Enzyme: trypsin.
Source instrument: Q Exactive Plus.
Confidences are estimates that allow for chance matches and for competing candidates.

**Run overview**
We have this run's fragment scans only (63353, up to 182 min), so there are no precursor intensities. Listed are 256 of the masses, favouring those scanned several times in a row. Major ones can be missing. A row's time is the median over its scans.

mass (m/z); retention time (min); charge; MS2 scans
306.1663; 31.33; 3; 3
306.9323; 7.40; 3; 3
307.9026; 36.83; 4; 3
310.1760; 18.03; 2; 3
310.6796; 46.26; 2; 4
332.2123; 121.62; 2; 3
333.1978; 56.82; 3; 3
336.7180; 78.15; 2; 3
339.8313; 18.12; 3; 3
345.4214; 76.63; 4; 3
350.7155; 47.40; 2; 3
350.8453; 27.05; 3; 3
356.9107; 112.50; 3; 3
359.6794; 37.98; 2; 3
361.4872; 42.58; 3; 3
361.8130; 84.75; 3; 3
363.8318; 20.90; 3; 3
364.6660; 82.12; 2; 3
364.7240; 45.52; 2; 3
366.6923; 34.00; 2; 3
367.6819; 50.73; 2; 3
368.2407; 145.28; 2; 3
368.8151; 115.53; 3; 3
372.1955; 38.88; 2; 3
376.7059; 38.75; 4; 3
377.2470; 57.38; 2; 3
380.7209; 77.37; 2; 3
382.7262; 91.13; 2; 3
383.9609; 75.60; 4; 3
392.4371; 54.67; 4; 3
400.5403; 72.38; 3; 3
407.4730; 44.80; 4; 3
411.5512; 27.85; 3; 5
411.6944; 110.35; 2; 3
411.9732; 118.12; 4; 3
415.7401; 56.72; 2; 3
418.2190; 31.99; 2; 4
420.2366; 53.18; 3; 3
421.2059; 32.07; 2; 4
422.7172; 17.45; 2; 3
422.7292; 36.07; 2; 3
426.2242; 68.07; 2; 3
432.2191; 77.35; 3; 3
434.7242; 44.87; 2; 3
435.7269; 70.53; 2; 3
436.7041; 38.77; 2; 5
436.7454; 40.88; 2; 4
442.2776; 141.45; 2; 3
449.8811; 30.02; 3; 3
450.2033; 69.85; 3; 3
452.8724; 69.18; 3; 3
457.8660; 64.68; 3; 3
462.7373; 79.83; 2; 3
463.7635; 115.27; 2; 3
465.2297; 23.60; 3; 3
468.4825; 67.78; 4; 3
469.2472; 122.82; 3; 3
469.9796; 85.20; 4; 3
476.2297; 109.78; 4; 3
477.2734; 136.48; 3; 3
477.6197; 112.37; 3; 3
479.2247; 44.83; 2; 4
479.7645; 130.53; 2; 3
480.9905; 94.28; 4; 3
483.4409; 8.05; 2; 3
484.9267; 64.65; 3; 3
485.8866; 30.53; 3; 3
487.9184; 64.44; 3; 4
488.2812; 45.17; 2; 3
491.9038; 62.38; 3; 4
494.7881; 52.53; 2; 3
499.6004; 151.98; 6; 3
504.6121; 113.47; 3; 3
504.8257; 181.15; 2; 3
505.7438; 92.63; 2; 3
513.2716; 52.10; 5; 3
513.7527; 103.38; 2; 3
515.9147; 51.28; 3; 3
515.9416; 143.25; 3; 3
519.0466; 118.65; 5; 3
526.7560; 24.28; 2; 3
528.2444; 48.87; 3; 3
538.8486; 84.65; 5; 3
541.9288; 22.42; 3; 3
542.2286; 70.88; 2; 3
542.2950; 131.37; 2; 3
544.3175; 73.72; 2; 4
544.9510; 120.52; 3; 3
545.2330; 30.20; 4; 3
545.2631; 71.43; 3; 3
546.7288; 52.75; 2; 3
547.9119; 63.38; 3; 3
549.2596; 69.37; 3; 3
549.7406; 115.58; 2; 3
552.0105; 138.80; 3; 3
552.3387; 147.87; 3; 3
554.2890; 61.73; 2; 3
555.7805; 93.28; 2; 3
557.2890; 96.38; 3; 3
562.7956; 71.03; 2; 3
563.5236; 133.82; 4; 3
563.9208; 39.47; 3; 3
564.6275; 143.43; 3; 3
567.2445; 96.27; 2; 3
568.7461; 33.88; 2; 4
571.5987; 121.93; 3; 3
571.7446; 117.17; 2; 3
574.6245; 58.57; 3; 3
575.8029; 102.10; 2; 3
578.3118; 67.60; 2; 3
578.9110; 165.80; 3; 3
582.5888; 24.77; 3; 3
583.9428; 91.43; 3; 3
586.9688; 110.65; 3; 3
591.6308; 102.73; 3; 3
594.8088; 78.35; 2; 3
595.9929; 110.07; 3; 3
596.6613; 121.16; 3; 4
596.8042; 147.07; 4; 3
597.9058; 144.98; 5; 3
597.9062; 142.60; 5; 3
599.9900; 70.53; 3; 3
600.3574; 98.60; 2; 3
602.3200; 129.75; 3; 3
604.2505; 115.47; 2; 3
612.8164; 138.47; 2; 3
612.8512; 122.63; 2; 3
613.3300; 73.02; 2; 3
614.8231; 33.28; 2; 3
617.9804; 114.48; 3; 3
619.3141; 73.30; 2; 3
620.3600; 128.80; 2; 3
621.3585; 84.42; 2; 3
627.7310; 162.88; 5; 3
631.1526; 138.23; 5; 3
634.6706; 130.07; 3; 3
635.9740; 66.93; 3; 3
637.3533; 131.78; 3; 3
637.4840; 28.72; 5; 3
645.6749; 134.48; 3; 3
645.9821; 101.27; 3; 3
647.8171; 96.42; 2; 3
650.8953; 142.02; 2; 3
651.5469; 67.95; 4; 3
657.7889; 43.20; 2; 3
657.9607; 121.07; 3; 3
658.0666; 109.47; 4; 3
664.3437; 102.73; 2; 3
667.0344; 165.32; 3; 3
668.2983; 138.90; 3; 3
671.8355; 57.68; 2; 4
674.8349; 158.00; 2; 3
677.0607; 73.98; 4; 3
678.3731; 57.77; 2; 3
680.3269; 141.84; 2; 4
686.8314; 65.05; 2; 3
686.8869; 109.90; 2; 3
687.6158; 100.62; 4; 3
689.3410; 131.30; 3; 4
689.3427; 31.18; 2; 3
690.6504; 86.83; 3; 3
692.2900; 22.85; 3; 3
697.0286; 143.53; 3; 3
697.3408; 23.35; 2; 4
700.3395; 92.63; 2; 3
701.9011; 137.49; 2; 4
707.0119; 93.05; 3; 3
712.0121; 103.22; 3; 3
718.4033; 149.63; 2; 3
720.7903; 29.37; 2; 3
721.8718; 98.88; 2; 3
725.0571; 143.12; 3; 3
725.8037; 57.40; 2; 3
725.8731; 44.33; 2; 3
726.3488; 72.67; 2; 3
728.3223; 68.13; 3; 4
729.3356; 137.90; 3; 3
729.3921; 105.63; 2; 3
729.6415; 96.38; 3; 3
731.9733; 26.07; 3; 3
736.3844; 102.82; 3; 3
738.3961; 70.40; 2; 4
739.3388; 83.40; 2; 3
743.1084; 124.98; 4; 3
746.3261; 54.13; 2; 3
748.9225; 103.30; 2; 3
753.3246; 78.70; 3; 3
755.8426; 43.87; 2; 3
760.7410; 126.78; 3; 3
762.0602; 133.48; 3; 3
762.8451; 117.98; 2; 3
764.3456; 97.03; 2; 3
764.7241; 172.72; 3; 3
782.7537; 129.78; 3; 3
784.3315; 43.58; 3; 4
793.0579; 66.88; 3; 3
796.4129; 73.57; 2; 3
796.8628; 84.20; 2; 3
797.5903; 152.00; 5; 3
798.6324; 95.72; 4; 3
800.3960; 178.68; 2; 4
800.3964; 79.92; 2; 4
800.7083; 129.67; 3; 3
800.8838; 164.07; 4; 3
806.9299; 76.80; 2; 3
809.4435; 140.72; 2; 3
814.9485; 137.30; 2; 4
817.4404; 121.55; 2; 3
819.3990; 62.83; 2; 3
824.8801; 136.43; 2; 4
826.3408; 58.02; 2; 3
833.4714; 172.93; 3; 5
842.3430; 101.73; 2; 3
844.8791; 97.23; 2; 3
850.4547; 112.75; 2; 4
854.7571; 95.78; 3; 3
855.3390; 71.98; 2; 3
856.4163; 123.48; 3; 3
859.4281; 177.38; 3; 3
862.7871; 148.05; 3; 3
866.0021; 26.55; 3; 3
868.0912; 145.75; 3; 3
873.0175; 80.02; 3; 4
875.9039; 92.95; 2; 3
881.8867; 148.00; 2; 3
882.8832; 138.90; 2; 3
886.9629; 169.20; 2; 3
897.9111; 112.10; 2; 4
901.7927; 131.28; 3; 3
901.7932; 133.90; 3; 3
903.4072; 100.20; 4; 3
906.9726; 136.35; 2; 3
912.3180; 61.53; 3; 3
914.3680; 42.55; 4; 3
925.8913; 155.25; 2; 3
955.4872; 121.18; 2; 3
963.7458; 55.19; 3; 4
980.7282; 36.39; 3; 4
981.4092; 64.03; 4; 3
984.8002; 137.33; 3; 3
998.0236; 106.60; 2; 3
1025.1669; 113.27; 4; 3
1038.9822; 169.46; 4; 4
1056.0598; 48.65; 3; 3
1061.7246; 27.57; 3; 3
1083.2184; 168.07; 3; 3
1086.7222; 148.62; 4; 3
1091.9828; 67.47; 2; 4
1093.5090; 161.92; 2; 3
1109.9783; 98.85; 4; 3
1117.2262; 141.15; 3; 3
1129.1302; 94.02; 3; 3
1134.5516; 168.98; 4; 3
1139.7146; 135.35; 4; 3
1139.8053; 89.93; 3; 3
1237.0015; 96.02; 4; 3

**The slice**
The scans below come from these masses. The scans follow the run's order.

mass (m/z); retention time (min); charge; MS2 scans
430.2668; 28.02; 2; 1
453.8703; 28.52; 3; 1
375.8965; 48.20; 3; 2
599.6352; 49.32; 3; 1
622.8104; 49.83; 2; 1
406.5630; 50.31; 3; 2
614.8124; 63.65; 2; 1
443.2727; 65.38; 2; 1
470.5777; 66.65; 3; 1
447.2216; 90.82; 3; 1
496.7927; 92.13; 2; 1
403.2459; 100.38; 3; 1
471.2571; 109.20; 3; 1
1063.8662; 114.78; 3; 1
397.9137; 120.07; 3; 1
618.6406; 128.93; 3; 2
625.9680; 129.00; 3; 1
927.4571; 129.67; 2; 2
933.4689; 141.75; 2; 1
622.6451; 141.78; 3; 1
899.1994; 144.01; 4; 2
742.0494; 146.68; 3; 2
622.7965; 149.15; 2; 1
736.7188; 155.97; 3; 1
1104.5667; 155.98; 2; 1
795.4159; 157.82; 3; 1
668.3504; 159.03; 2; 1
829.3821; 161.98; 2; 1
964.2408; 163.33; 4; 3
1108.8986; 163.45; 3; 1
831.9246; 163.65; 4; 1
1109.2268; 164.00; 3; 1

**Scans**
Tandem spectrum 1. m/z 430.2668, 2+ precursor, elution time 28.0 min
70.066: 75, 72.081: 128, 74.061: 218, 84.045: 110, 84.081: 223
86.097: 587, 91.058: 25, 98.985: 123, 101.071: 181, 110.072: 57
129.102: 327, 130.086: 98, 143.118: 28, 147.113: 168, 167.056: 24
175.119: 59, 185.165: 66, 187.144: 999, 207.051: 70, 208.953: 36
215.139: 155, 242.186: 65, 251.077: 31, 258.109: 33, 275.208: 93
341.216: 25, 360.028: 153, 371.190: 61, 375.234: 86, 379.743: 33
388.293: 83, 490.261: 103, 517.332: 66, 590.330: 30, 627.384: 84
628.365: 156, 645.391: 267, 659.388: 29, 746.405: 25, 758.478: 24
Best match: TLQELKK, near certain
Explained peaks:
m/z 147.113: y1
m/z 275.208: y2
m/z 388.293: y3
m/z 517.332: y4
m/z 645.391: y5
m/z 758.478: y6
m/z 379.743: y6^2+
m/z 215.139: b2
m/z 129.102: y1-H2O
m/z 130.086: y1-NH3
m/z 627.384: y5-H2O
m/z 628.365: y5-NH3
m/z 74.061: a1
m/z 187.144: a2
m/z 242.186: internal-LK
m/z 258.109: internal-QE
m/z 371.190: internal-LQE
m/z 84.045: immonium E-H2O
m/z 84.081: immonium K-NH3
m/z 86.097: immonium L/I
m/z 101.071: immonium Q

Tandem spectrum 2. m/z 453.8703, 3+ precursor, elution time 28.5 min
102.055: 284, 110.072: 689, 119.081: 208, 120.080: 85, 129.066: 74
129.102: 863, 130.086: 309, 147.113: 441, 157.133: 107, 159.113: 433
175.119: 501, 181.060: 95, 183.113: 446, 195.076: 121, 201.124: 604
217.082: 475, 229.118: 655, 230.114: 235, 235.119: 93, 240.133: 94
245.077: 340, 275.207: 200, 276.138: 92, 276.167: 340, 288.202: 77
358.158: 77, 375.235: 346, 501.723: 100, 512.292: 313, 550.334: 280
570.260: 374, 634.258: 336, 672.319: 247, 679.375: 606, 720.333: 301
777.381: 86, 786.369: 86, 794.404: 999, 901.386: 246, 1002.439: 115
Best match: LDETDNC[Carbamidomethyl]HVTR, near certain
Explained peaks:
m/z 175.119: y1
m/z 276.167: y2
m/z 375.235: y3
m/z 512.292: y4
m/z 672.319: y5
m/z 786.369: y6
m/z 901.386: y7
m/z 1002.439: y8
m/z 501.723: y8^2+
m/z 229.118: b2
m/z 358.158: b3
m/z 201.124: a2
m/z 102.055: immonium E
m/z 110.072: immonium H

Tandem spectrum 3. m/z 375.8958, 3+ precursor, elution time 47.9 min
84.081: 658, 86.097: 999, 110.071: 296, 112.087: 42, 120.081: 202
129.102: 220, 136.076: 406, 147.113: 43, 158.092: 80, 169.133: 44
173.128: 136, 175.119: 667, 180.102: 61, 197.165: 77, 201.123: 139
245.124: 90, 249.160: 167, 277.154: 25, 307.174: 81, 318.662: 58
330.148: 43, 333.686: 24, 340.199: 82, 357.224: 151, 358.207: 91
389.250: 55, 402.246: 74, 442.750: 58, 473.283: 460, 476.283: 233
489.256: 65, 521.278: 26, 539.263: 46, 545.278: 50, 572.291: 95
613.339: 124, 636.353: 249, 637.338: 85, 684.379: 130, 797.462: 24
Best match: KISLAHSLTR, near certain
Explained peaks:
m/z 175.119: y1
m/z 389.250: y3
m/z 476.283: y4
m/z 613.339: y5
m/z 307.174: y5^2+
m/z 684.379: y6
m/z 797.462: y7
m/z 442.750: y8^2+
m/z 158.092: y1-NH3
m/z 333.686: y6-H2O^2+
m/z 173.128: internal-IS-CO
m/z 201.123: internal-IS
m/z 84.081: immonium K-NH3
m/z 86.097: immonium L/I
m/z 110.071: immonium H
m/z 112.087: immonium R-NH3

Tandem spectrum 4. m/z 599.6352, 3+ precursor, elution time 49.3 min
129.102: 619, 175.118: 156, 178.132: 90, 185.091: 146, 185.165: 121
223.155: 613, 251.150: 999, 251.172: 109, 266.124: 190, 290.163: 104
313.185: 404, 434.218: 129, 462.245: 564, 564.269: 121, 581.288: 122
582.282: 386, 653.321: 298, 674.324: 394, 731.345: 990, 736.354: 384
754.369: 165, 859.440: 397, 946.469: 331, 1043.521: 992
Best match: HLTTEATPSKGPDTWR, near certain
Explained peaks:
m/z 175.118: y1
m/z 462.245: y3
m/z 674.324: y5
m/z 731.345: y6
m/z 859.440: y7
m/z 946.469: y8
m/z 1043.521: y9
m/z 251.150: b2
m/z 582.282: b5
m/z 653.321: b6
m/z 754.369: b7
m/z 564.269: b5-H2O
m/z 736.354: b7-H2O
m/z 223.155: a2
m/z 185.091: internal-PS
m/z 313.185: internal-PSK

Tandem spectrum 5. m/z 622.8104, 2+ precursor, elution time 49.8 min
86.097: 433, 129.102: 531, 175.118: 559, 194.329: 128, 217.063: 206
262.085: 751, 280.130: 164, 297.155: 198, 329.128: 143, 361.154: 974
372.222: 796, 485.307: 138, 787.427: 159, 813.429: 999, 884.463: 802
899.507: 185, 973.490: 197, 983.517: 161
Best match: M[Oxidation]NVAPAC[Carbamidomethyl]LPQK, near certain
Explained peaks:
m/z 372.222: y3
m/z 485.307: y4
m/z 813.429: y7
m/z 884.463: y8
m/z 983.517: y9
m/z 262.085: b2
m/z 361.154: b3
m/z 129.102: y1-H2O
m/z 297.155: b3-CH4SO
m/z 329.128: internal-PAC[Carbamidomethyl]
m/z 86.097: immonium L/I

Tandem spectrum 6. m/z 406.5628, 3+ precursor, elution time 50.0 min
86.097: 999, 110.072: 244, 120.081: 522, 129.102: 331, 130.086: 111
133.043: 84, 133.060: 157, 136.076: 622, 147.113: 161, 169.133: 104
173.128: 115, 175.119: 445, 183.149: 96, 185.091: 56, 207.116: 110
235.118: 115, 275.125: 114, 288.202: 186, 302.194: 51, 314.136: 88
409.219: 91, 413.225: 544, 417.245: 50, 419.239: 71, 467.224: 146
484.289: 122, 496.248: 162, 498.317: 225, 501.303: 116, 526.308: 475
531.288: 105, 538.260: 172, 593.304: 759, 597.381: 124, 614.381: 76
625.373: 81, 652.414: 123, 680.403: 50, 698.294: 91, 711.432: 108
Best match: RQQLVPSYAR, near certain
Explained peaks:
m/z 175.119: y1
m/z 409.219: y3
m/z 496.248: y4
m/z 593.304: y5
m/z 531.288: y9^2+
m/z 413.225: b3
m/z 207.116: b3^2+
m/z 526.308: b4
m/z 625.373: b5
m/z 498.317: a4
m/z 597.381: a5
m/z 185.091: internal-PS
m/z 86.097: immonium L/I
m/z 136.076: immonium Y

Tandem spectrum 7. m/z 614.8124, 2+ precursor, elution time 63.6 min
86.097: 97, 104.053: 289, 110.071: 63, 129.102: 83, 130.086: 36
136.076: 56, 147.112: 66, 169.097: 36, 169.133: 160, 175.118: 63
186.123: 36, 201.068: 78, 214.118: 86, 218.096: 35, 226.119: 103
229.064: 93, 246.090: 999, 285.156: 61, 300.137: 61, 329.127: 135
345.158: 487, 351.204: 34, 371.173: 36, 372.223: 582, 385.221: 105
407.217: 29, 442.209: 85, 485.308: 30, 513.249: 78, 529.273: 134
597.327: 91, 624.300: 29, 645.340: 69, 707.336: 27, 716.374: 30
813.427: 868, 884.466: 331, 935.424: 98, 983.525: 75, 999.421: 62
Against scan 5, the neutral mass is about 16.00 Da lighter. Recurring here: scan 5's y3, y4, y7, y8 and y9. Shifted by that mass: scan 5's b2 to 246.090, b3 to 345.158.
Best match: MNVAPAC[Carbamidomethyl]LPQK, near certain
Explained peaks:
m/z 147.112: y1
m/z 372.223: y3
m/z 485.308: y4
m/z 645.340: y5
m/z 716.374: y6
m/z 813.427: y7
m/z 407.217: y7^2+
m/z 884.466: y8
m/z 983.525: y9
m/z 246.090: b2
m/z 345.158: b3
m/z 513.249: b5
m/z 129.102: y1-H2O
m/z 130.086: y1-NH3
m/z 229.064: b2-NH3
m/z 218.096: a2
m/z 169.097: internal-AP
m/z 186.123: internal-NV-CO
m/z 214.118: internal-NV
m/z 226.119: internal-PQ
m/z 285.156: internal-NVA
m/z 329.127: internal-PAC[Carbamidomethyl]
m/z 371.173: internal-C[Carbamidomethyl]LP
m/z 442.209: internal-PAC[Carbamidomethyl]L
m/z 86.097: immonium L/I
m/z 104.053: immonium M

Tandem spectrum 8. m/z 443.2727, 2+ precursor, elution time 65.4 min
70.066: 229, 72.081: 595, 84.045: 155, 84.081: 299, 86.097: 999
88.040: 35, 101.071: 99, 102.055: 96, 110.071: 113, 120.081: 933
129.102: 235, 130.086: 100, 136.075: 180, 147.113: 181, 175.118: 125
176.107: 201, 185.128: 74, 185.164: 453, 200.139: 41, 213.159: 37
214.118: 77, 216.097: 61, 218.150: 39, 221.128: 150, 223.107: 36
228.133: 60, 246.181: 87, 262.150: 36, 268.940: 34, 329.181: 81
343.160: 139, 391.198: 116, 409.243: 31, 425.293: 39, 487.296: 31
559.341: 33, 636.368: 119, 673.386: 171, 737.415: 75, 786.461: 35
Best match: VINVEIAK, near certain
Explained peaks:
m/z 147.113: y1
m/z 218.150: y2
m/z 559.341: y5
m/z 673.386: y6
m/z 786.461: y7
m/z 213.159: b2
m/z 129.102: y1-H2O
m/z 130.086: y1-NH3
m/z 200.139: y2-H2O
m/z 409.243: b4-NH3
m/z 185.164: a2
m/z 185.128: internal-IA
m/z 214.118: internal-NV
m/z 228.133: internal-IN
m/z 343.160: internal-NVE
m/z 72.081: immonium V
m/z 84.045: immonium E-H2O
m/z 84.081: immonium K-NH3
m/z 86.097: immonium L/I
m/z 102.055: immonium E

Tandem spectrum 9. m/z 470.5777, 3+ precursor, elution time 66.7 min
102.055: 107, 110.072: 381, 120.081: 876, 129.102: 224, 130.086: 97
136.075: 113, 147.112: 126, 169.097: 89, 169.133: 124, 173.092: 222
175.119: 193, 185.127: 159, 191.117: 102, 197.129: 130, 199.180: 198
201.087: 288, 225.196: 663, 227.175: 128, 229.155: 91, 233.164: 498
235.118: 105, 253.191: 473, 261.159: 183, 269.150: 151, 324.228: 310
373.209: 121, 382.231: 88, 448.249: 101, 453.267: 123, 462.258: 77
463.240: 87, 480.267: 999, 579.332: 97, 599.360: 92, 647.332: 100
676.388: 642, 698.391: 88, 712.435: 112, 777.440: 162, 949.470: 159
Best match: LFAEGDTPVPHAR, near certain
Explained peaks:
m/z 175.119: y1
m/z 480.267: y4
m/z 579.332: y5
m/z 676.388: y6
m/z 777.440: y7
m/z 949.470: y9
m/z 261.159: b2
m/z 462.258: y4-H2O
m/z 463.240: y4-NH3
m/z 233.164: a2
m/z 169.133: internal-PV-CO
m/z 173.092: internal-AE-CO
m/z 197.129: internal-PV
m/z 201.087: internal-AE
m/z 235.118: internal-PH
m/z 102.055: immonium E
m/z 110.072: immonium H
m/z 120.081: immonium F

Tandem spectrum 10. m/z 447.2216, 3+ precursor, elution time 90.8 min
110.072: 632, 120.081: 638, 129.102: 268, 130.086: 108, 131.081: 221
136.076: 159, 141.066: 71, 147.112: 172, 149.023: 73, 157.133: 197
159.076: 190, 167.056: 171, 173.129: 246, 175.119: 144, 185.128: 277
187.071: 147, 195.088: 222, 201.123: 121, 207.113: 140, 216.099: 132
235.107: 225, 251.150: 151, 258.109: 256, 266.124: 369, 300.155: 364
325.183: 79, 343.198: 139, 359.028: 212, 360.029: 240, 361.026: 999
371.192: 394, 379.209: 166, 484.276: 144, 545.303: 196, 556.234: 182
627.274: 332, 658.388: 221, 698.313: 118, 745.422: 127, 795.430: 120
Best match: IADALASAAGHLDD, near certain
Explained peaks:
m/z 556.234: y5
m/z 627.274: y6
m/z 698.313: y7
m/z 185.128: b2
m/z 300.155: b3
m/z 371.192: b4
m/z 484.276: b5
m/z 157.133: a2
m/z 343.198: a4
m/z 258.109: internal-ADA
m/z 266.124: internal-AGH
m/z 379.209: internal-AGHL
m/z 110.072: immonium H

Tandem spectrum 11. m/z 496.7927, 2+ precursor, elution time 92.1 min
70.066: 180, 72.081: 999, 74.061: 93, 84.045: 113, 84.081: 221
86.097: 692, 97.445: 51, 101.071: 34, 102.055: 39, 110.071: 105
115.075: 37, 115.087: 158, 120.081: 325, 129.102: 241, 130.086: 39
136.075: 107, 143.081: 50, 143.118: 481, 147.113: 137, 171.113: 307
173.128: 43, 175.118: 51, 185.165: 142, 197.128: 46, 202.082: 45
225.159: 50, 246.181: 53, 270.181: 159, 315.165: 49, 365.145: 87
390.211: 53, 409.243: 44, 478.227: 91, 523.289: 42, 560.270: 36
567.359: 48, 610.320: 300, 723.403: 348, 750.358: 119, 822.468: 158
Best match: GLVLSNYVK, near certain
Explained peaks:
m/z 147.113: y1
m/z 246.181: y2
m/z 409.243: y3
m/z 523.289: y4
m/z 610.320: y5
m/z 723.403: y6
m/z 822.468: y7
m/z 171.113: b2
m/z 270.181: b3
m/z 129.102: y1-H2O
m/z 130.086: y1-NH3
m/z 143.118: a2
m/z 202.082: internal-SN
m/z 315.165: internal-LSN
m/z 365.145: internal-SNY
m/z 478.227: internal-LSNY
m/z 72.081: immonium V
m/z 84.081: immonium K-NH3
m/z 86.097: immonium L/I
m/z 136.075: immonium Y

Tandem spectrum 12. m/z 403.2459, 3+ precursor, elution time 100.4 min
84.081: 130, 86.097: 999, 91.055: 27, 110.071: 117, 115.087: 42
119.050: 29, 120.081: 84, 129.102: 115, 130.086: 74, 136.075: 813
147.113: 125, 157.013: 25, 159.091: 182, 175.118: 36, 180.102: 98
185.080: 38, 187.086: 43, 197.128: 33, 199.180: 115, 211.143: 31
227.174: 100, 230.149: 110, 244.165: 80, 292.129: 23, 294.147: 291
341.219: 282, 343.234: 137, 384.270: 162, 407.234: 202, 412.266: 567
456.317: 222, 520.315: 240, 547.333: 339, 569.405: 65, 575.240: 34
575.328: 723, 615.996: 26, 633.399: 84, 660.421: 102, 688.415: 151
Best match: RLAAYLLLM[Oxidation]K, near certain
Explained peaks:
m/z 147.113: y1
m/z 294.147: y2
m/z 407.234: y3
m/z 520.315: y4
m/z 633.399: y5
m/z 412.266: b4
m/z 575.328: b5
m/z 688.415: b6
m/z 129.102: y1-H2O
m/z 130.086: y1-NH3
m/z 230.149: y2-CH4SO
m/z 343.234: y3-CH4SO
m/z 456.317: y4-CH4SO
m/z 569.405: y5-CH4SO
m/z 384.270: a4
m/z 547.333: a5
m/z 660.421: a6
m/z 199.180: internal-LL-CO
m/z 227.174: internal-LL
m/z 84.081: immonium K-NH3
m/z 86.097: immonium L/I
m/z 136.075: immonium Y

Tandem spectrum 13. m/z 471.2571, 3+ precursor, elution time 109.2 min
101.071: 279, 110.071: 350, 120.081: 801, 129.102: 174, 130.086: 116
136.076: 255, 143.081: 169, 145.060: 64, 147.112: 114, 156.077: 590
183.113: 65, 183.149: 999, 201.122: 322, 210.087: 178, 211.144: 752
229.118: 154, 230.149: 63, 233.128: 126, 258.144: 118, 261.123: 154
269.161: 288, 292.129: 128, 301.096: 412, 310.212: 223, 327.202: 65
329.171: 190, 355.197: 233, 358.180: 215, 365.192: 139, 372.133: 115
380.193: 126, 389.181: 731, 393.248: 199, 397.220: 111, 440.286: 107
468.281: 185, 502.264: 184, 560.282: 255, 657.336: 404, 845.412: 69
Best match: SGIPIVTSPYQIH, near certain
Explained peaks:
m/z 156.077: y1
m/z 269.161: y2
m/z 397.220: y3
m/z 560.282: y4
m/z 657.336: y5
m/z 329.171: y5^2+
m/z 845.412: y7
m/z 145.060: b2
m/z 258.144: b3
m/z 355.197: b4
m/z 468.281: b5
m/z 380.193: y3-NH3
m/z 230.149: a3
m/z 327.202: a4
m/z 440.286: a5
m/z 310.212: internal-PIV
m/z 389.181: internal-PYQ
m/z 502.264: internal-PYQI
m/z 101.071: immonium Q
m/z 110.071: immonium H
m/z 136.076: immonium Y

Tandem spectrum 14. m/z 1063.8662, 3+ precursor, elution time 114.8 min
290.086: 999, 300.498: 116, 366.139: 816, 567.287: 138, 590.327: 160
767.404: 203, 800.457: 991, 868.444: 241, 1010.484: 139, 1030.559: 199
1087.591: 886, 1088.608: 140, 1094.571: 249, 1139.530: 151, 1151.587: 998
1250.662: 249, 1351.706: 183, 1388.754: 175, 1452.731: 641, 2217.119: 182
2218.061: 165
Best match: HQSTITVNEEGTQAAAVTTVGFM[Oxidation]PLSTQVR, very likely
Explained peaks:
m/z 590.327: y5
m/z 800.457: y7
m/z 1094.571: y9
m/z 1151.587: y10
m/z 1250.662: y11
m/z 1351.706: y12
m/z 1452.731: y13
m/z 567.287: b5
m/z 767.404: b7
m/z 1010.484: b9
m/z 1139.530: b10
m/z 1087.591: y10-CH4SO
m/z 1388.754: y13-CH4SO

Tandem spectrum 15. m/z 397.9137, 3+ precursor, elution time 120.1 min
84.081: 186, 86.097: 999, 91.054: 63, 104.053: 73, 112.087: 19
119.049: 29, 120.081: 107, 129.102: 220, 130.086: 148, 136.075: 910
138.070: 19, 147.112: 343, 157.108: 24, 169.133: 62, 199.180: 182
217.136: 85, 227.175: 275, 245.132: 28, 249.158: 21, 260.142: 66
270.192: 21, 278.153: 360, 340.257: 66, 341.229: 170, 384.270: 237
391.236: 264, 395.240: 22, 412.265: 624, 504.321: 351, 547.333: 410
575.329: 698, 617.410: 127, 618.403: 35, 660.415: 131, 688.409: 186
Relative to scan 12, this peptide measures about 16.00 Da lighter. Shared peaks include that scan's b4, b5, b6 and y1. Moved by the same mass: scan 12's y2 to 278.153, y3 to 391.236, y4 to 504.321, y5 to 617.410.
Best match: RLAAYLLLMK, near certain
Explained peaks:
m/z 147.112: y1
m/z 278.153: y2
m/z 391.236: y3
m/z 504.321: y4
m/z 617.410: y5
m/z 270.192: b2
m/z 341.229: b3
m/z 412.265: b4
m/z 575.329: b5
m/z 688.409: b6
m/z 129.102: y1-H2O
m/z 130.086: y1-NH3
m/z 260.142: y2-H2O
m/z 395.240: b4-NH3
m/z 384.270: a4
m/z 547.333: a5
m/z 660.415: a6
m/z 199.180: internal-LL-CO
m/z 217.136: internal-LM-CO
m/z 227.175: internal-LL
m/z 245.132: internal-LM
m/z 340.257: internal-LLL
m/z 84.081: immonium K-NH3
m/z 86.097: immonium L/I
m/z 104.053: immonium M
m/z 112.087: immonium R-NH3
m/z 136.075: immonium Y

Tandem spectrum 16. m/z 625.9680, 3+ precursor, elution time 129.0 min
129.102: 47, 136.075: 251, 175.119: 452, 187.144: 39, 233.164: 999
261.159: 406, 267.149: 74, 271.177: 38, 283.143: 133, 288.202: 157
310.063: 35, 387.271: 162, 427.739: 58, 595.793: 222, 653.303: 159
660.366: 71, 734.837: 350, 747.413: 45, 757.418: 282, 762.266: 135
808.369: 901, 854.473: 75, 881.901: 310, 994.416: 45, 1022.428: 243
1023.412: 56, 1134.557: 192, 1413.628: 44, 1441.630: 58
Best match: IFFYDAENPPGSEVLR + a sodium ion in place of a proton (+21.982 Da) (site open), very likely
Explained peaks:
m/z 175.119: y1
m/z 288.202: y2
m/z 387.271: y3
m/z 660.366: y6
m/z 757.418: y7
m/z 854.473: y8
m/z 427.739: y8^2+
m/z 595.793: y11^2+
m/z 653.303: y12^2+
m/z 734.837: y13^2+
m/z 808.369: y14^2+
m/z 881.901: y15^2+
m/z 261.159: b2
m/z 1022.428: b8
m/z 271.177: y2-NH3
m/z 233.164: a2
m/z 136.075: immonium Y

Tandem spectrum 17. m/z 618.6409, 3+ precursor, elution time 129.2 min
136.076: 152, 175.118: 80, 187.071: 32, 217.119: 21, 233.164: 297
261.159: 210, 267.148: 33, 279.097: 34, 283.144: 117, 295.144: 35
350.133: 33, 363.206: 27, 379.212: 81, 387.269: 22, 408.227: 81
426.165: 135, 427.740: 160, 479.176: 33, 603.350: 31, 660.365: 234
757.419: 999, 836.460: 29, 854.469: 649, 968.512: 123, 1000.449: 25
Compared with scan 16, the neutral mass is about 21.98 Da lighter. The peaks in common include scan 16's b2, y1, y3, y6, y7, y8 and y8^2+.
Best match: IFFYDAENPPGSEVLR, near certain
Explained peaks:
m/z 175.118: y1
m/z 387.269: y3
m/z 603.350: y5
m/z 660.365: y6
m/z 757.419: y7
m/z 379.212: y7^2+
m/z 854.469: y8
m/z 427.740: y8^2+
m/z 968.512: y9
m/z 261.159: b2
m/z 408.227: b3
m/z 836.460: y8-H2O
m/z 233.164: a2
m/z 187.071: internal-DA
m/z 267.148: internal-FF-CO
m/z 279.097: internal-YD
m/z 295.144: internal-FF
m/z 350.133: internal-YDA
m/z 426.165: internal-FYD
m/z 479.176: internal-YDAE
m/z 136.076: immonium Y

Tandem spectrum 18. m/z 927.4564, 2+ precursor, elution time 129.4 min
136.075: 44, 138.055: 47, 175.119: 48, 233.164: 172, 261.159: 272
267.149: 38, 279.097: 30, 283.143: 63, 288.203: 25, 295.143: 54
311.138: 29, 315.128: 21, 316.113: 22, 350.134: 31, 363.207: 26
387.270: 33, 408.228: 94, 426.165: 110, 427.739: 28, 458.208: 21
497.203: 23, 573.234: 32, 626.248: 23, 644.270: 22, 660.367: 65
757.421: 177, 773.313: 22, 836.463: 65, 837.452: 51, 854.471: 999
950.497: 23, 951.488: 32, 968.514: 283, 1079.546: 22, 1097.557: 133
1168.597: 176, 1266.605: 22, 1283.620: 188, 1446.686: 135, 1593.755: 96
The same neutral mass as scan 17, at another charge and at about the same time. The peaks in common include that scan's b3, y1, y3, y6, y7, y8, y8^2+ and y9.
Best match: IFFYDAENPPGSEVLR, near certain
Explained peaks:
m/z 175.119: y1
m/z 288.203: y2
m/z 387.270: y3
m/z 660.367: y6
m/z 757.421: y7
m/z 854.471: y8
m/z 427.739: y8^2+
m/z 968.514: y9
m/z 1097.557: y10
m/z 1168.597: y11
m/z 1283.620: y12
m/z 1446.686: y13
m/z 1593.755: y14
m/z 261.159: b2
m/z 408.228: b3
m/z 836.463: y8-H2O
m/z 837.452: y8-NH3
m/z 950.497: y9-H2O
m/z 951.488: y9-NH3
m/z 1079.546: y10-H2O
m/z 1266.605: y12-NH3
m/z 233.164: a2
m/z 267.149: internal-FF-CO
m/z 279.097: internal-YD
m/z 283.143: internal-FY-CO
m/z 295.143: internal-FF
m/z 311.138: internal-FY
m/z 315.128: internal-AEN
m/z 316.113: internal-DAE
m/z 350.134: internal-YDA
m/z 426.165: internal-FYD
m/z 458.208: internal-FFY
m/z 497.203: internal-FYDA
m/z 573.234: internal-FFYD
m/z 136.075: immonium Y

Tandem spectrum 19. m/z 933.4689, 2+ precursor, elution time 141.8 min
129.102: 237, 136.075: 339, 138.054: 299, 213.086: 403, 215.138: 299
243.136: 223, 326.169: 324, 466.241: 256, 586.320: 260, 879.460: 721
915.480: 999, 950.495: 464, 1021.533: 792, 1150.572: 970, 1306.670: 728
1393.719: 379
Best match: ELTESGVEAAAASAISFGR, very likely
Explained peaks:
m/z 466.241: y4
m/z 879.460: y9
m/z 950.495: y10
m/z 1021.533: y11
m/z 1150.572: y12
m/z 1306.670: y14
m/z 1393.719: y15
m/z 243.136: b2
m/z 326.169: b3-H2O
m/z 215.138: a2

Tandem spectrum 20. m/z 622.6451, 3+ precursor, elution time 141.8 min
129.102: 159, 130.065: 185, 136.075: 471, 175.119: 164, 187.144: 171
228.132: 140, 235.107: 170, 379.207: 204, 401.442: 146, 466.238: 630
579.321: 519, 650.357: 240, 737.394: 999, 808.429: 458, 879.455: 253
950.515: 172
The same neutral mass as scan 19, in a different charge state and at about the same time. The peaks in common include that scan's y4, y9 and y10.
Best match: ELTESGVEAAAASAISFGR, near certain
Explained peaks:
m/z 175.119: y1
m/z 379.207: y3
m/z 466.238: y4
m/z 579.321: y5
m/z 650.357: y6
m/z 737.394: y7
m/z 808.429: y8
m/z 879.455: y9
m/z 950.515: y10
m/z 235.107: internal-SF

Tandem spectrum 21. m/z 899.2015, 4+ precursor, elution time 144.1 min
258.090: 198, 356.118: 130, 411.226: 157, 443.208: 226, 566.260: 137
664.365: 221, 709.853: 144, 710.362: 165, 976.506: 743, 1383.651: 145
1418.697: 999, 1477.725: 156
Best match: GDSGGPLIC[Carbamidomethyl]DGVLHGITAWGPIPC[Carbamidomethyl]GKPNTPGVYTK isolated at M+2, toss-up
Explained peaks:
m/z 411.226: y3
m/z 664.365: y6
m/z 976.506: y9
m/z 1418.697: y13
m/z 709.853: y13^2+
m/z 356.118: b5-H2O
m/z 566.260: b7-H2O
m/z 258.090: internal-PC[Carbamidomethyl]
m/z 443.208: internal-PC[Carbamidomethyl]GK

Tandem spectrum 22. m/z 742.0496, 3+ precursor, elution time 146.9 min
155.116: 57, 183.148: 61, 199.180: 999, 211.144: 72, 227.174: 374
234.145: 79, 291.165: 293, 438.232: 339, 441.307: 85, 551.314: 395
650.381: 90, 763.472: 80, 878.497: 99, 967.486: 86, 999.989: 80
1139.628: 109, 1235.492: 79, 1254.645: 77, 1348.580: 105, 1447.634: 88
Best match: ILEDM[Oxidation]RPVDNFDLVLFGSK, near certain
Explained peaks:
m/z 234.145: y2
m/z 291.165: y3
m/z 438.232: y4
m/z 551.314: y5
m/z 650.381: y6
m/z 763.472: y7
m/z 878.497: y8
m/z 1254.645: y11
m/z 227.174: b2
m/z 967.486: b16^2+
m/z 199.180: a2

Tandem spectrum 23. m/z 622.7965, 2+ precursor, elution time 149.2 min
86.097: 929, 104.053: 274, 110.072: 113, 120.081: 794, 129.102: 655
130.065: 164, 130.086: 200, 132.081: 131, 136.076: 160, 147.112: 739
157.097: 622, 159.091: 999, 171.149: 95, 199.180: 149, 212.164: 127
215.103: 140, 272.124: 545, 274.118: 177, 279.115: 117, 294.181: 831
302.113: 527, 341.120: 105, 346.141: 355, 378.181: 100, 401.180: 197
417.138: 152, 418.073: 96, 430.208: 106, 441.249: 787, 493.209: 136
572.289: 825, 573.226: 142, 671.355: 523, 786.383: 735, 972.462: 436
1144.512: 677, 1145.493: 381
Best match: VGDWDVMFFK isolated at M+1, near certain
Explained peaks:
m/z 147.112: y1
m/z 294.181: y2
m/z 441.249: y3
m/z 572.289: y4
m/z 671.355: y5
m/z 786.383: y6
m/z 972.462: y7
m/z 1144.512: y9
m/z 157.097: b2
m/z 272.124: b3
m/z 573.226: b5
m/z 130.086: y1-NH3
m/z 129.102: a2
m/z 215.103: internal-DV
m/z 274.118: internal-DW-CO
m/z 279.115: internal-MF
m/z 302.113: internal-DW
m/z 346.141: internal-DVM
m/z 378.181: internal-VMF
m/z 401.180: internal-WDV
m/z 417.138: internal-DWD
m/z 493.209: internal-DVMF
m/z 104.053: immonium M
m/z 120.081: immonium F
m/z 159.091: immonium W

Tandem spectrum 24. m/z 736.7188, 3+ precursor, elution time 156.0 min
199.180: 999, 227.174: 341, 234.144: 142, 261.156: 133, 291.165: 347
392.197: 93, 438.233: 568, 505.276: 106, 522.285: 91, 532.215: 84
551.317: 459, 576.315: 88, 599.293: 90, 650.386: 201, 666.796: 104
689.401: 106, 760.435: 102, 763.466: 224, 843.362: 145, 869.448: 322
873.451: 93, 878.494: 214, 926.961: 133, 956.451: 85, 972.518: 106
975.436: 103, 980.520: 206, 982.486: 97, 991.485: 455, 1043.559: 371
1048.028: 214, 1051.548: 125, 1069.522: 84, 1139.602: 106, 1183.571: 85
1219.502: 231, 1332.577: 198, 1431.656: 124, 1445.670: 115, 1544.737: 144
Relative to scan 22, this peptide measures about 15.99 Da lighter. The peaks in common include scan 22's b2, y2, y3, y4, y5, y6, y7 and y8.
Best match: ILEDMRPVDNFDLVLFGSK, near certain
Explained peaks:
m/z 234.144: y2
m/z 291.165: y3
m/z 438.233: y4
m/z 551.317: y5
m/z 650.386: y6
m/z 763.466: y7
m/z 878.494: y8
m/z 1139.602: y10
m/z 869.448: y15^2+
m/z 926.961: y16^2+
m/z 991.485: y17^2+
m/z 1048.028: y18^2+
m/z 227.174: b2
m/z 1069.522: b9
m/z 1183.571: b10
m/z 1445.670: b12
m/z 982.486: y17-H2O^2+
m/z 199.180: a2
m/z 532.215: internal-EDMR

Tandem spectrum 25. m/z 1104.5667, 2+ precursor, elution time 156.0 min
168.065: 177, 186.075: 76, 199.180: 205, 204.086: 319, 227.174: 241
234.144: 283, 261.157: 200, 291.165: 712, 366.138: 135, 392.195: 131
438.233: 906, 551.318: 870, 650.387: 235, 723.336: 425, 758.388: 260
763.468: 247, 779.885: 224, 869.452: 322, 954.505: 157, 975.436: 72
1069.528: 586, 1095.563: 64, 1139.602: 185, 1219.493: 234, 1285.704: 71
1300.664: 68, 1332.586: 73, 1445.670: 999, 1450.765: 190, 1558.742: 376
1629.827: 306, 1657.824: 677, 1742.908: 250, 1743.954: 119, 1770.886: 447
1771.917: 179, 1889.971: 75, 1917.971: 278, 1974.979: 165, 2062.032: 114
The same neutral mass as scan 24, at another charge and at about the same time. Recurring here: that scan's y2, y3, y4, y5, y6, y7, y10 and y15^2+.
Best match: ILEDMRPVDNFDLVLFGSK, near certain
Explained peaks:
m/z 234.144: y2
m/z 291.165: y3
m/z 438.233: y4
m/z 551.318: y5
m/z 650.387: y6
m/z 763.468: y7
m/z 1139.602: y10
m/z 1450.765: y13
m/z 869.452: y15^2+
m/z 227.174: b2
m/z 758.388: b6
m/z 954.505: b8
m/z 1069.528: b9
m/z 1445.670: b12
m/z 723.336: b12^2+
m/z 1558.742: b13
m/z 779.885: b13^2+
m/z 1657.824: b14
m/z 1770.886: b15
m/z 1917.971: b16
m/z 1974.979: b17
m/z 2062.032: b18
m/z 199.180: a2
m/z 1629.827: a14
m/z 1742.908: a15
m/z 1889.971: a16
m/z 1095.563: precursor-H2O^2+
m/z 261.157: internal-LF

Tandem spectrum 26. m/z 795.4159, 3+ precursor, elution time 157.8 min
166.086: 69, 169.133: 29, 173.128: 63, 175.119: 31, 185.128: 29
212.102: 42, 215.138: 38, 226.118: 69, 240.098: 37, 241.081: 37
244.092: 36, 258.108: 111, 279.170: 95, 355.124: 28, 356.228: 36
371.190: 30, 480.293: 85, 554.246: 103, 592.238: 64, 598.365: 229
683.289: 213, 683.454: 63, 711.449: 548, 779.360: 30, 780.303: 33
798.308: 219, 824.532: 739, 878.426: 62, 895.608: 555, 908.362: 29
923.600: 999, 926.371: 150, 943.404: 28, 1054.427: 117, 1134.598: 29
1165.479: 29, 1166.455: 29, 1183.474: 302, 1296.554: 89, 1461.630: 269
Best match: RGIISALLVPPETEEDQQELF, very likely
Explained peaks:
m/z 166.086: y1
m/z 279.170: y2
m/z 779.360: y6
m/z 1461.630: y12
m/z 598.365: b6
m/z 711.449: b7
m/z 356.228: b7^2+
m/z 824.532: b8
m/z 923.600: b9
m/z 683.454: a7
m/z 895.608: a9
m/z 185.128: internal-AL
m/z 240.098: internal-QE-H2O
m/z 244.092: internal-DQ
m/z 258.108: internal-QE
m/z 371.190: internal-QEL
m/z 554.246: internal-PPETE
m/z 683.289: internal-PPETEE

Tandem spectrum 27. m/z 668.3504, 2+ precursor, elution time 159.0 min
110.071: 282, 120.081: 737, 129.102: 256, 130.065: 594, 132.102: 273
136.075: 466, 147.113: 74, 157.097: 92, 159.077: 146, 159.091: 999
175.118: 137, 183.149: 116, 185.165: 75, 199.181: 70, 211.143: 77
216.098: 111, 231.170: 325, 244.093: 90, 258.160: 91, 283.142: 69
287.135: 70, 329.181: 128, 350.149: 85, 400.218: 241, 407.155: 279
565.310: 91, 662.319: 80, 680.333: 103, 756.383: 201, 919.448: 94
Best match: ASGALINEYWVL, near certain
Explained peaks:
m/z 132.102: y1
m/z 231.170: y2
m/z 159.077: b2
m/z 216.098: b3
m/z 287.135: b4
m/z 400.218: b5
m/z 756.383: b8
m/z 919.448: b9
m/z 244.093: internal-NE
m/z 329.181: internal-SGAL
m/z 350.149: internal-YW
m/z 407.155: internal-NEY
m/z 136.075: immonium Y
m/z 159.091: immonium W

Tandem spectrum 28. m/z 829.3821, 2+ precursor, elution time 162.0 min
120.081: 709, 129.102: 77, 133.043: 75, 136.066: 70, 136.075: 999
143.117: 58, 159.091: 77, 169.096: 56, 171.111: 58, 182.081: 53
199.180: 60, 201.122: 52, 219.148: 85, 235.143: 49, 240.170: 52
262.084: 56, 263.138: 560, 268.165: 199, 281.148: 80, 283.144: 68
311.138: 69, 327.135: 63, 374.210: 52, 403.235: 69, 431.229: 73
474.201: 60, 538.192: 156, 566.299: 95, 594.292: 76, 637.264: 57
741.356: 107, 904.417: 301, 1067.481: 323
Best match: FTC[Carbamidomethyl]EVPGLYYFVY, near certain
Explained peaks:
m/z 182.081: y1
m/z 281.148: y2
m/z 538.192: b4
m/z 637.264: b5
m/z 904.417: b8
m/z 1067.481: b9
m/z 263.138: y2-H2O
m/z 143.117: internal-GL-CO
m/z 171.111: internal-GL
m/z 262.084: internal-TC[Carbamidomethyl]
m/z 268.165: internal-PGL
m/z 283.144: internal-YF-CO
m/z 311.138: internal-YF
m/z 327.135: internal-YY
m/z 431.229: internal-PGLY
m/z 474.201: internal-YYF
m/z 594.292: internal-PGLYY
m/z 741.356: internal-PGLYYF
m/z 120.081: immonium F
m/z 133.043: immonium C(cam)
m/z 136.075: immonium Y

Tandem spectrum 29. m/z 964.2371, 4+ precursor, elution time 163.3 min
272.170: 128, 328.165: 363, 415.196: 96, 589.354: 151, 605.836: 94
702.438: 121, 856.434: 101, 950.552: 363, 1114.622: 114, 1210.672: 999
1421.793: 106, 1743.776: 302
Best match: LLTDQAVDKDSFYC[Carbamidomethyl]SPFTISGSPLPYTFITVEIK isolated at M+1, toss-up
Explained peaks:
m/z 589.354: y5
m/z 702.438: y6
m/z 950.552: y8
m/z 1210.672: y10
m/z 605.836: y10^2+
m/z 856.434: b8
m/z 1743.776: b15

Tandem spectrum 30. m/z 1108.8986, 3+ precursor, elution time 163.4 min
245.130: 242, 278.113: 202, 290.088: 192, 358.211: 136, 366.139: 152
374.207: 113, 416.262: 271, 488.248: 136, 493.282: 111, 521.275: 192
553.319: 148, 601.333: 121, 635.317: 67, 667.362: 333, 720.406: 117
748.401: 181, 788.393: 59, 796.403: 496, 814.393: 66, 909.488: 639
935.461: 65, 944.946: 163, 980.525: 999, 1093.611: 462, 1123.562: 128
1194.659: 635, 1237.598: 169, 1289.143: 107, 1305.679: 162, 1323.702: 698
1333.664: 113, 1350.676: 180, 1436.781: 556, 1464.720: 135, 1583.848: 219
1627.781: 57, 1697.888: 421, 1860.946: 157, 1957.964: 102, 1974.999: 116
Best match: FPLYNLGFGNNLNYNFLETLALENHGLAR, very likely
Explained peaks:
m/z 416.262: y4
m/z 553.319: y5
m/z 667.362: y6
m/z 796.403: y7
m/z 909.488: y8
m/z 980.525: y9
m/z 1093.611: y10
m/z 1194.659: y11
m/z 1323.702: y12
m/z 1436.781: y13
m/z 1583.848: y14
m/z 1697.888: y15
m/z 1860.946: y16
m/z 1974.999: y17
m/z 1289.143: y23^2+
m/z 245.130: b2
m/z 358.211: b3
m/z 521.275: b4
m/z 635.317: b5
m/z 748.401: b6
m/z 1123.562: b10
m/z 1237.598: b11
m/z 1350.676: b12
m/z 1464.720: b13
m/z 1627.781: b14
m/z 1305.679: y12-H2O
m/z 1957.964: y17-NH3
m/z 788.393: b7-NH3
m/z 935.461: b8-NH3
m/z 1333.664: b12-NH3
m/z 493.282: a4
m/z 720.406: a6
m/z 278.113: internal-YN
m/z 374.207: internal-PLY
m/z 488.248: internal-PLYN
m/z 601.333: internal-PLYNL

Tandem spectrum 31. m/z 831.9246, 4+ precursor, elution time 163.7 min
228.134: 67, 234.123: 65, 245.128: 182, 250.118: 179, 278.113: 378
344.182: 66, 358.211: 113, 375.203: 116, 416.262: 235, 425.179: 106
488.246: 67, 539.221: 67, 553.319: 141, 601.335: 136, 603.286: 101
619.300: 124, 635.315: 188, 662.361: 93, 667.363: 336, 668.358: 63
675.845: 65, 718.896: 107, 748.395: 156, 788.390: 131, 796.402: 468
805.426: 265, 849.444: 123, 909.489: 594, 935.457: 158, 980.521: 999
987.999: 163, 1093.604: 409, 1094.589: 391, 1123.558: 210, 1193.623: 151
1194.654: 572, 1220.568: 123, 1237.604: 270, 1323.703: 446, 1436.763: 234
The same neutral mass as scan 30, at another charge and at about the same time. Shared peaks include scan 30's y6, y7, y8, y9, y10, y11, y12 and y13.
Best match: FPLYNLGFGNNLNYNFLETLALENHGLAR, near certain
Explained peaks:
m/z 416.262: y4
m/z 553.319: y5
m/z 667.363: y6
m/z 796.402: y7
m/z 909.489: y8
m/z 980.521: y9
m/z 1093.604: y10
m/z 1194.654: y11
m/z 1323.703: y12
m/z 662.361: y12^2+
m/z 1436.763: y13
m/z 718.896: y13^2+
m/z 849.444: y15^2+
m/z 987.999: y17^2+
m/z 935.457: y25^3+
m/z 245.128: b2
m/z 358.211: b3
m/z 635.315: b5
m/z 748.395: b6
m/z 805.426: b7
m/z 1123.558: b10
m/z 1237.604: b11
m/z 788.390: b7-NH3
m/z 1220.568: b11-NH3
m/z 228.134: internal-NL
m/z 250.118: internal-YN-CO
m/z 278.113: internal-YN
m/z 344.182: internal-LET
m/z 375.203: internal-NFL
m/z 425.179: internal-YNF
m/z 488.246: internal-PLYN
m/z 539.221: internal-NYNF
m/z 601.335: internal-PLYNL

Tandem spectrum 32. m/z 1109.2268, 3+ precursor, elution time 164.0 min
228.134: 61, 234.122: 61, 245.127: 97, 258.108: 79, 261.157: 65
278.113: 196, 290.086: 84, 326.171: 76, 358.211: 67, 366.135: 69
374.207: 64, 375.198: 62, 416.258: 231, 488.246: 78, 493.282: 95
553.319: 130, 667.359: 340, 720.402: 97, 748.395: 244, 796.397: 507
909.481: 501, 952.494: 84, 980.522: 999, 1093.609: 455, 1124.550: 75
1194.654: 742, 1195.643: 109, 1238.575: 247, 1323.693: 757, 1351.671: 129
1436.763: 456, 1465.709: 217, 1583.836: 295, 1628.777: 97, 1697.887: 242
Relative to scan 30, the neutral mass is about 0.98 Da heavier. Recurring here: that scan's y8, y9, y10, y11, y12, y13, y14 and y15. Moved by the same mass: scan 30's b11 to 1238.575, b12 to 1351.671, b13 to 1465.709, b14 to 1628.777.
Best match: FPLYNLGFGNN[Deamidated]LNYNFLETLALENHGLAR, toss-up; FPLYNLGFGN[Deamidated]NLNYNFLETLALENHGLAR, long shot
Explained peaks, assuming the first:
m/z 416.258: y4
m/z 553.319: y5
m/z 667.359: y6
m/z 796.397: y7
m/z 909.481: y8
m/z 980.522: y9
m/z 1093.609: y10
m/z 1194.654: y11
m/z 1323.693: y12
m/z 1436.763: y13
m/z 1583.836: y14
m/z 1697.887: y15
m/z 245.127: b2
m/z 358.211: b3
m/z 748.395: b6
m/z 952.494: b8
m/z 1238.575: b11
m/z 1351.671: b12
m/z 1465.709: b13
m/z 1628.777: b14
m/z 720.402: a6
m/z 228.134: internal-NL
m/z 261.157: internal-FL
m/z 278.113: internal-YN
m/z 374.207: internal-PLY
m/z 375.198: internal-NFL
m/z 488.246: internal-PLYN

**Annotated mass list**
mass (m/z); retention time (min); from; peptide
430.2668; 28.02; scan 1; TLQELKK
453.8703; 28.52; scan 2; LDETDNC[Carbamidomethyl]HVTR
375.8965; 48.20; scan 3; KISLAHSLTR
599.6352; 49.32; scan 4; HLTTEATPSKGPDTWR
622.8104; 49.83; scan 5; M[Oxidation]NVAPAC[Carbamidomethyl]LPQK
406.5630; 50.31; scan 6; RQQLVPSYAR
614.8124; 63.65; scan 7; MNVAPAC[Carbamidomethyl]LPQK
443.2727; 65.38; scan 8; VINVEIAK
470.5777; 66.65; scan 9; LFAEGDTPVPHAR
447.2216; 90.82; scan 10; IADALASAAGHLDD
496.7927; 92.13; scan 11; GLVLSNYVK
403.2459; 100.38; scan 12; RLAAYLLLM[Oxidation]K
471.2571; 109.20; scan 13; SGIPIVTSPYQIH
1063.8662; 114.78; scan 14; HQSTITVNEEGTQAAAVTTVGFM[Oxidation]PLSTQVR
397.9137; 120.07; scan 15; RLAAYLLLMK
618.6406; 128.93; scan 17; IFFYDAENPPGSEVLR
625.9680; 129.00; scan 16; IFFYDAENPPGSEVLR with a sodium ion in place of a proton (+21.982 Da) (unlocalised)
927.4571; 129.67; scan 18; IFFYDAENPPGSEVLR
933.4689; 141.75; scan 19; ELTESGVEAAAASAISFGR
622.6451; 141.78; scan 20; ELTESGVEAAAASAISFGR
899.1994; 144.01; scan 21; GDSGGPLIC[Carbamidomethyl]DGVLHGITAWGPIPC[Carbamidomethyl]GKPNTPGVYTK isolated at M+2 (uncertain)
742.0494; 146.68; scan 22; ILEDM[Oxidation]RPVDNFDLVLFGSK
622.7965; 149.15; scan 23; VGDWDVMFFK isolated at M+1
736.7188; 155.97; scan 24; ILEDMRPVDNFDLVLFGSK
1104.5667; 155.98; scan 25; ILEDMRPVDNFDLVLFGSK
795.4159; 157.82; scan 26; RGIISALLVPPETEEDQQELF
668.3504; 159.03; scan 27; ASGALINEYWVL
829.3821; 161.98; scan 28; FTC[Carbamidomethyl]EVPGLYYFVY
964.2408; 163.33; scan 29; LLTDQAVDKDSFYC[Carbamidomethyl]SPFTISGSPLPYTFITVEIK isolated at M+1 (uncertain)
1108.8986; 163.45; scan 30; FPLYNLGFGNNLNYNFLETLALENHGLAR
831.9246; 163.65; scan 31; FPLYNLGFGNNLNYNFLETLALENHGLAR
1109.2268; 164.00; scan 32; FPLYNLGFGNN[Deamidated]LNYNFLETLALENHGLAR (site uncertain)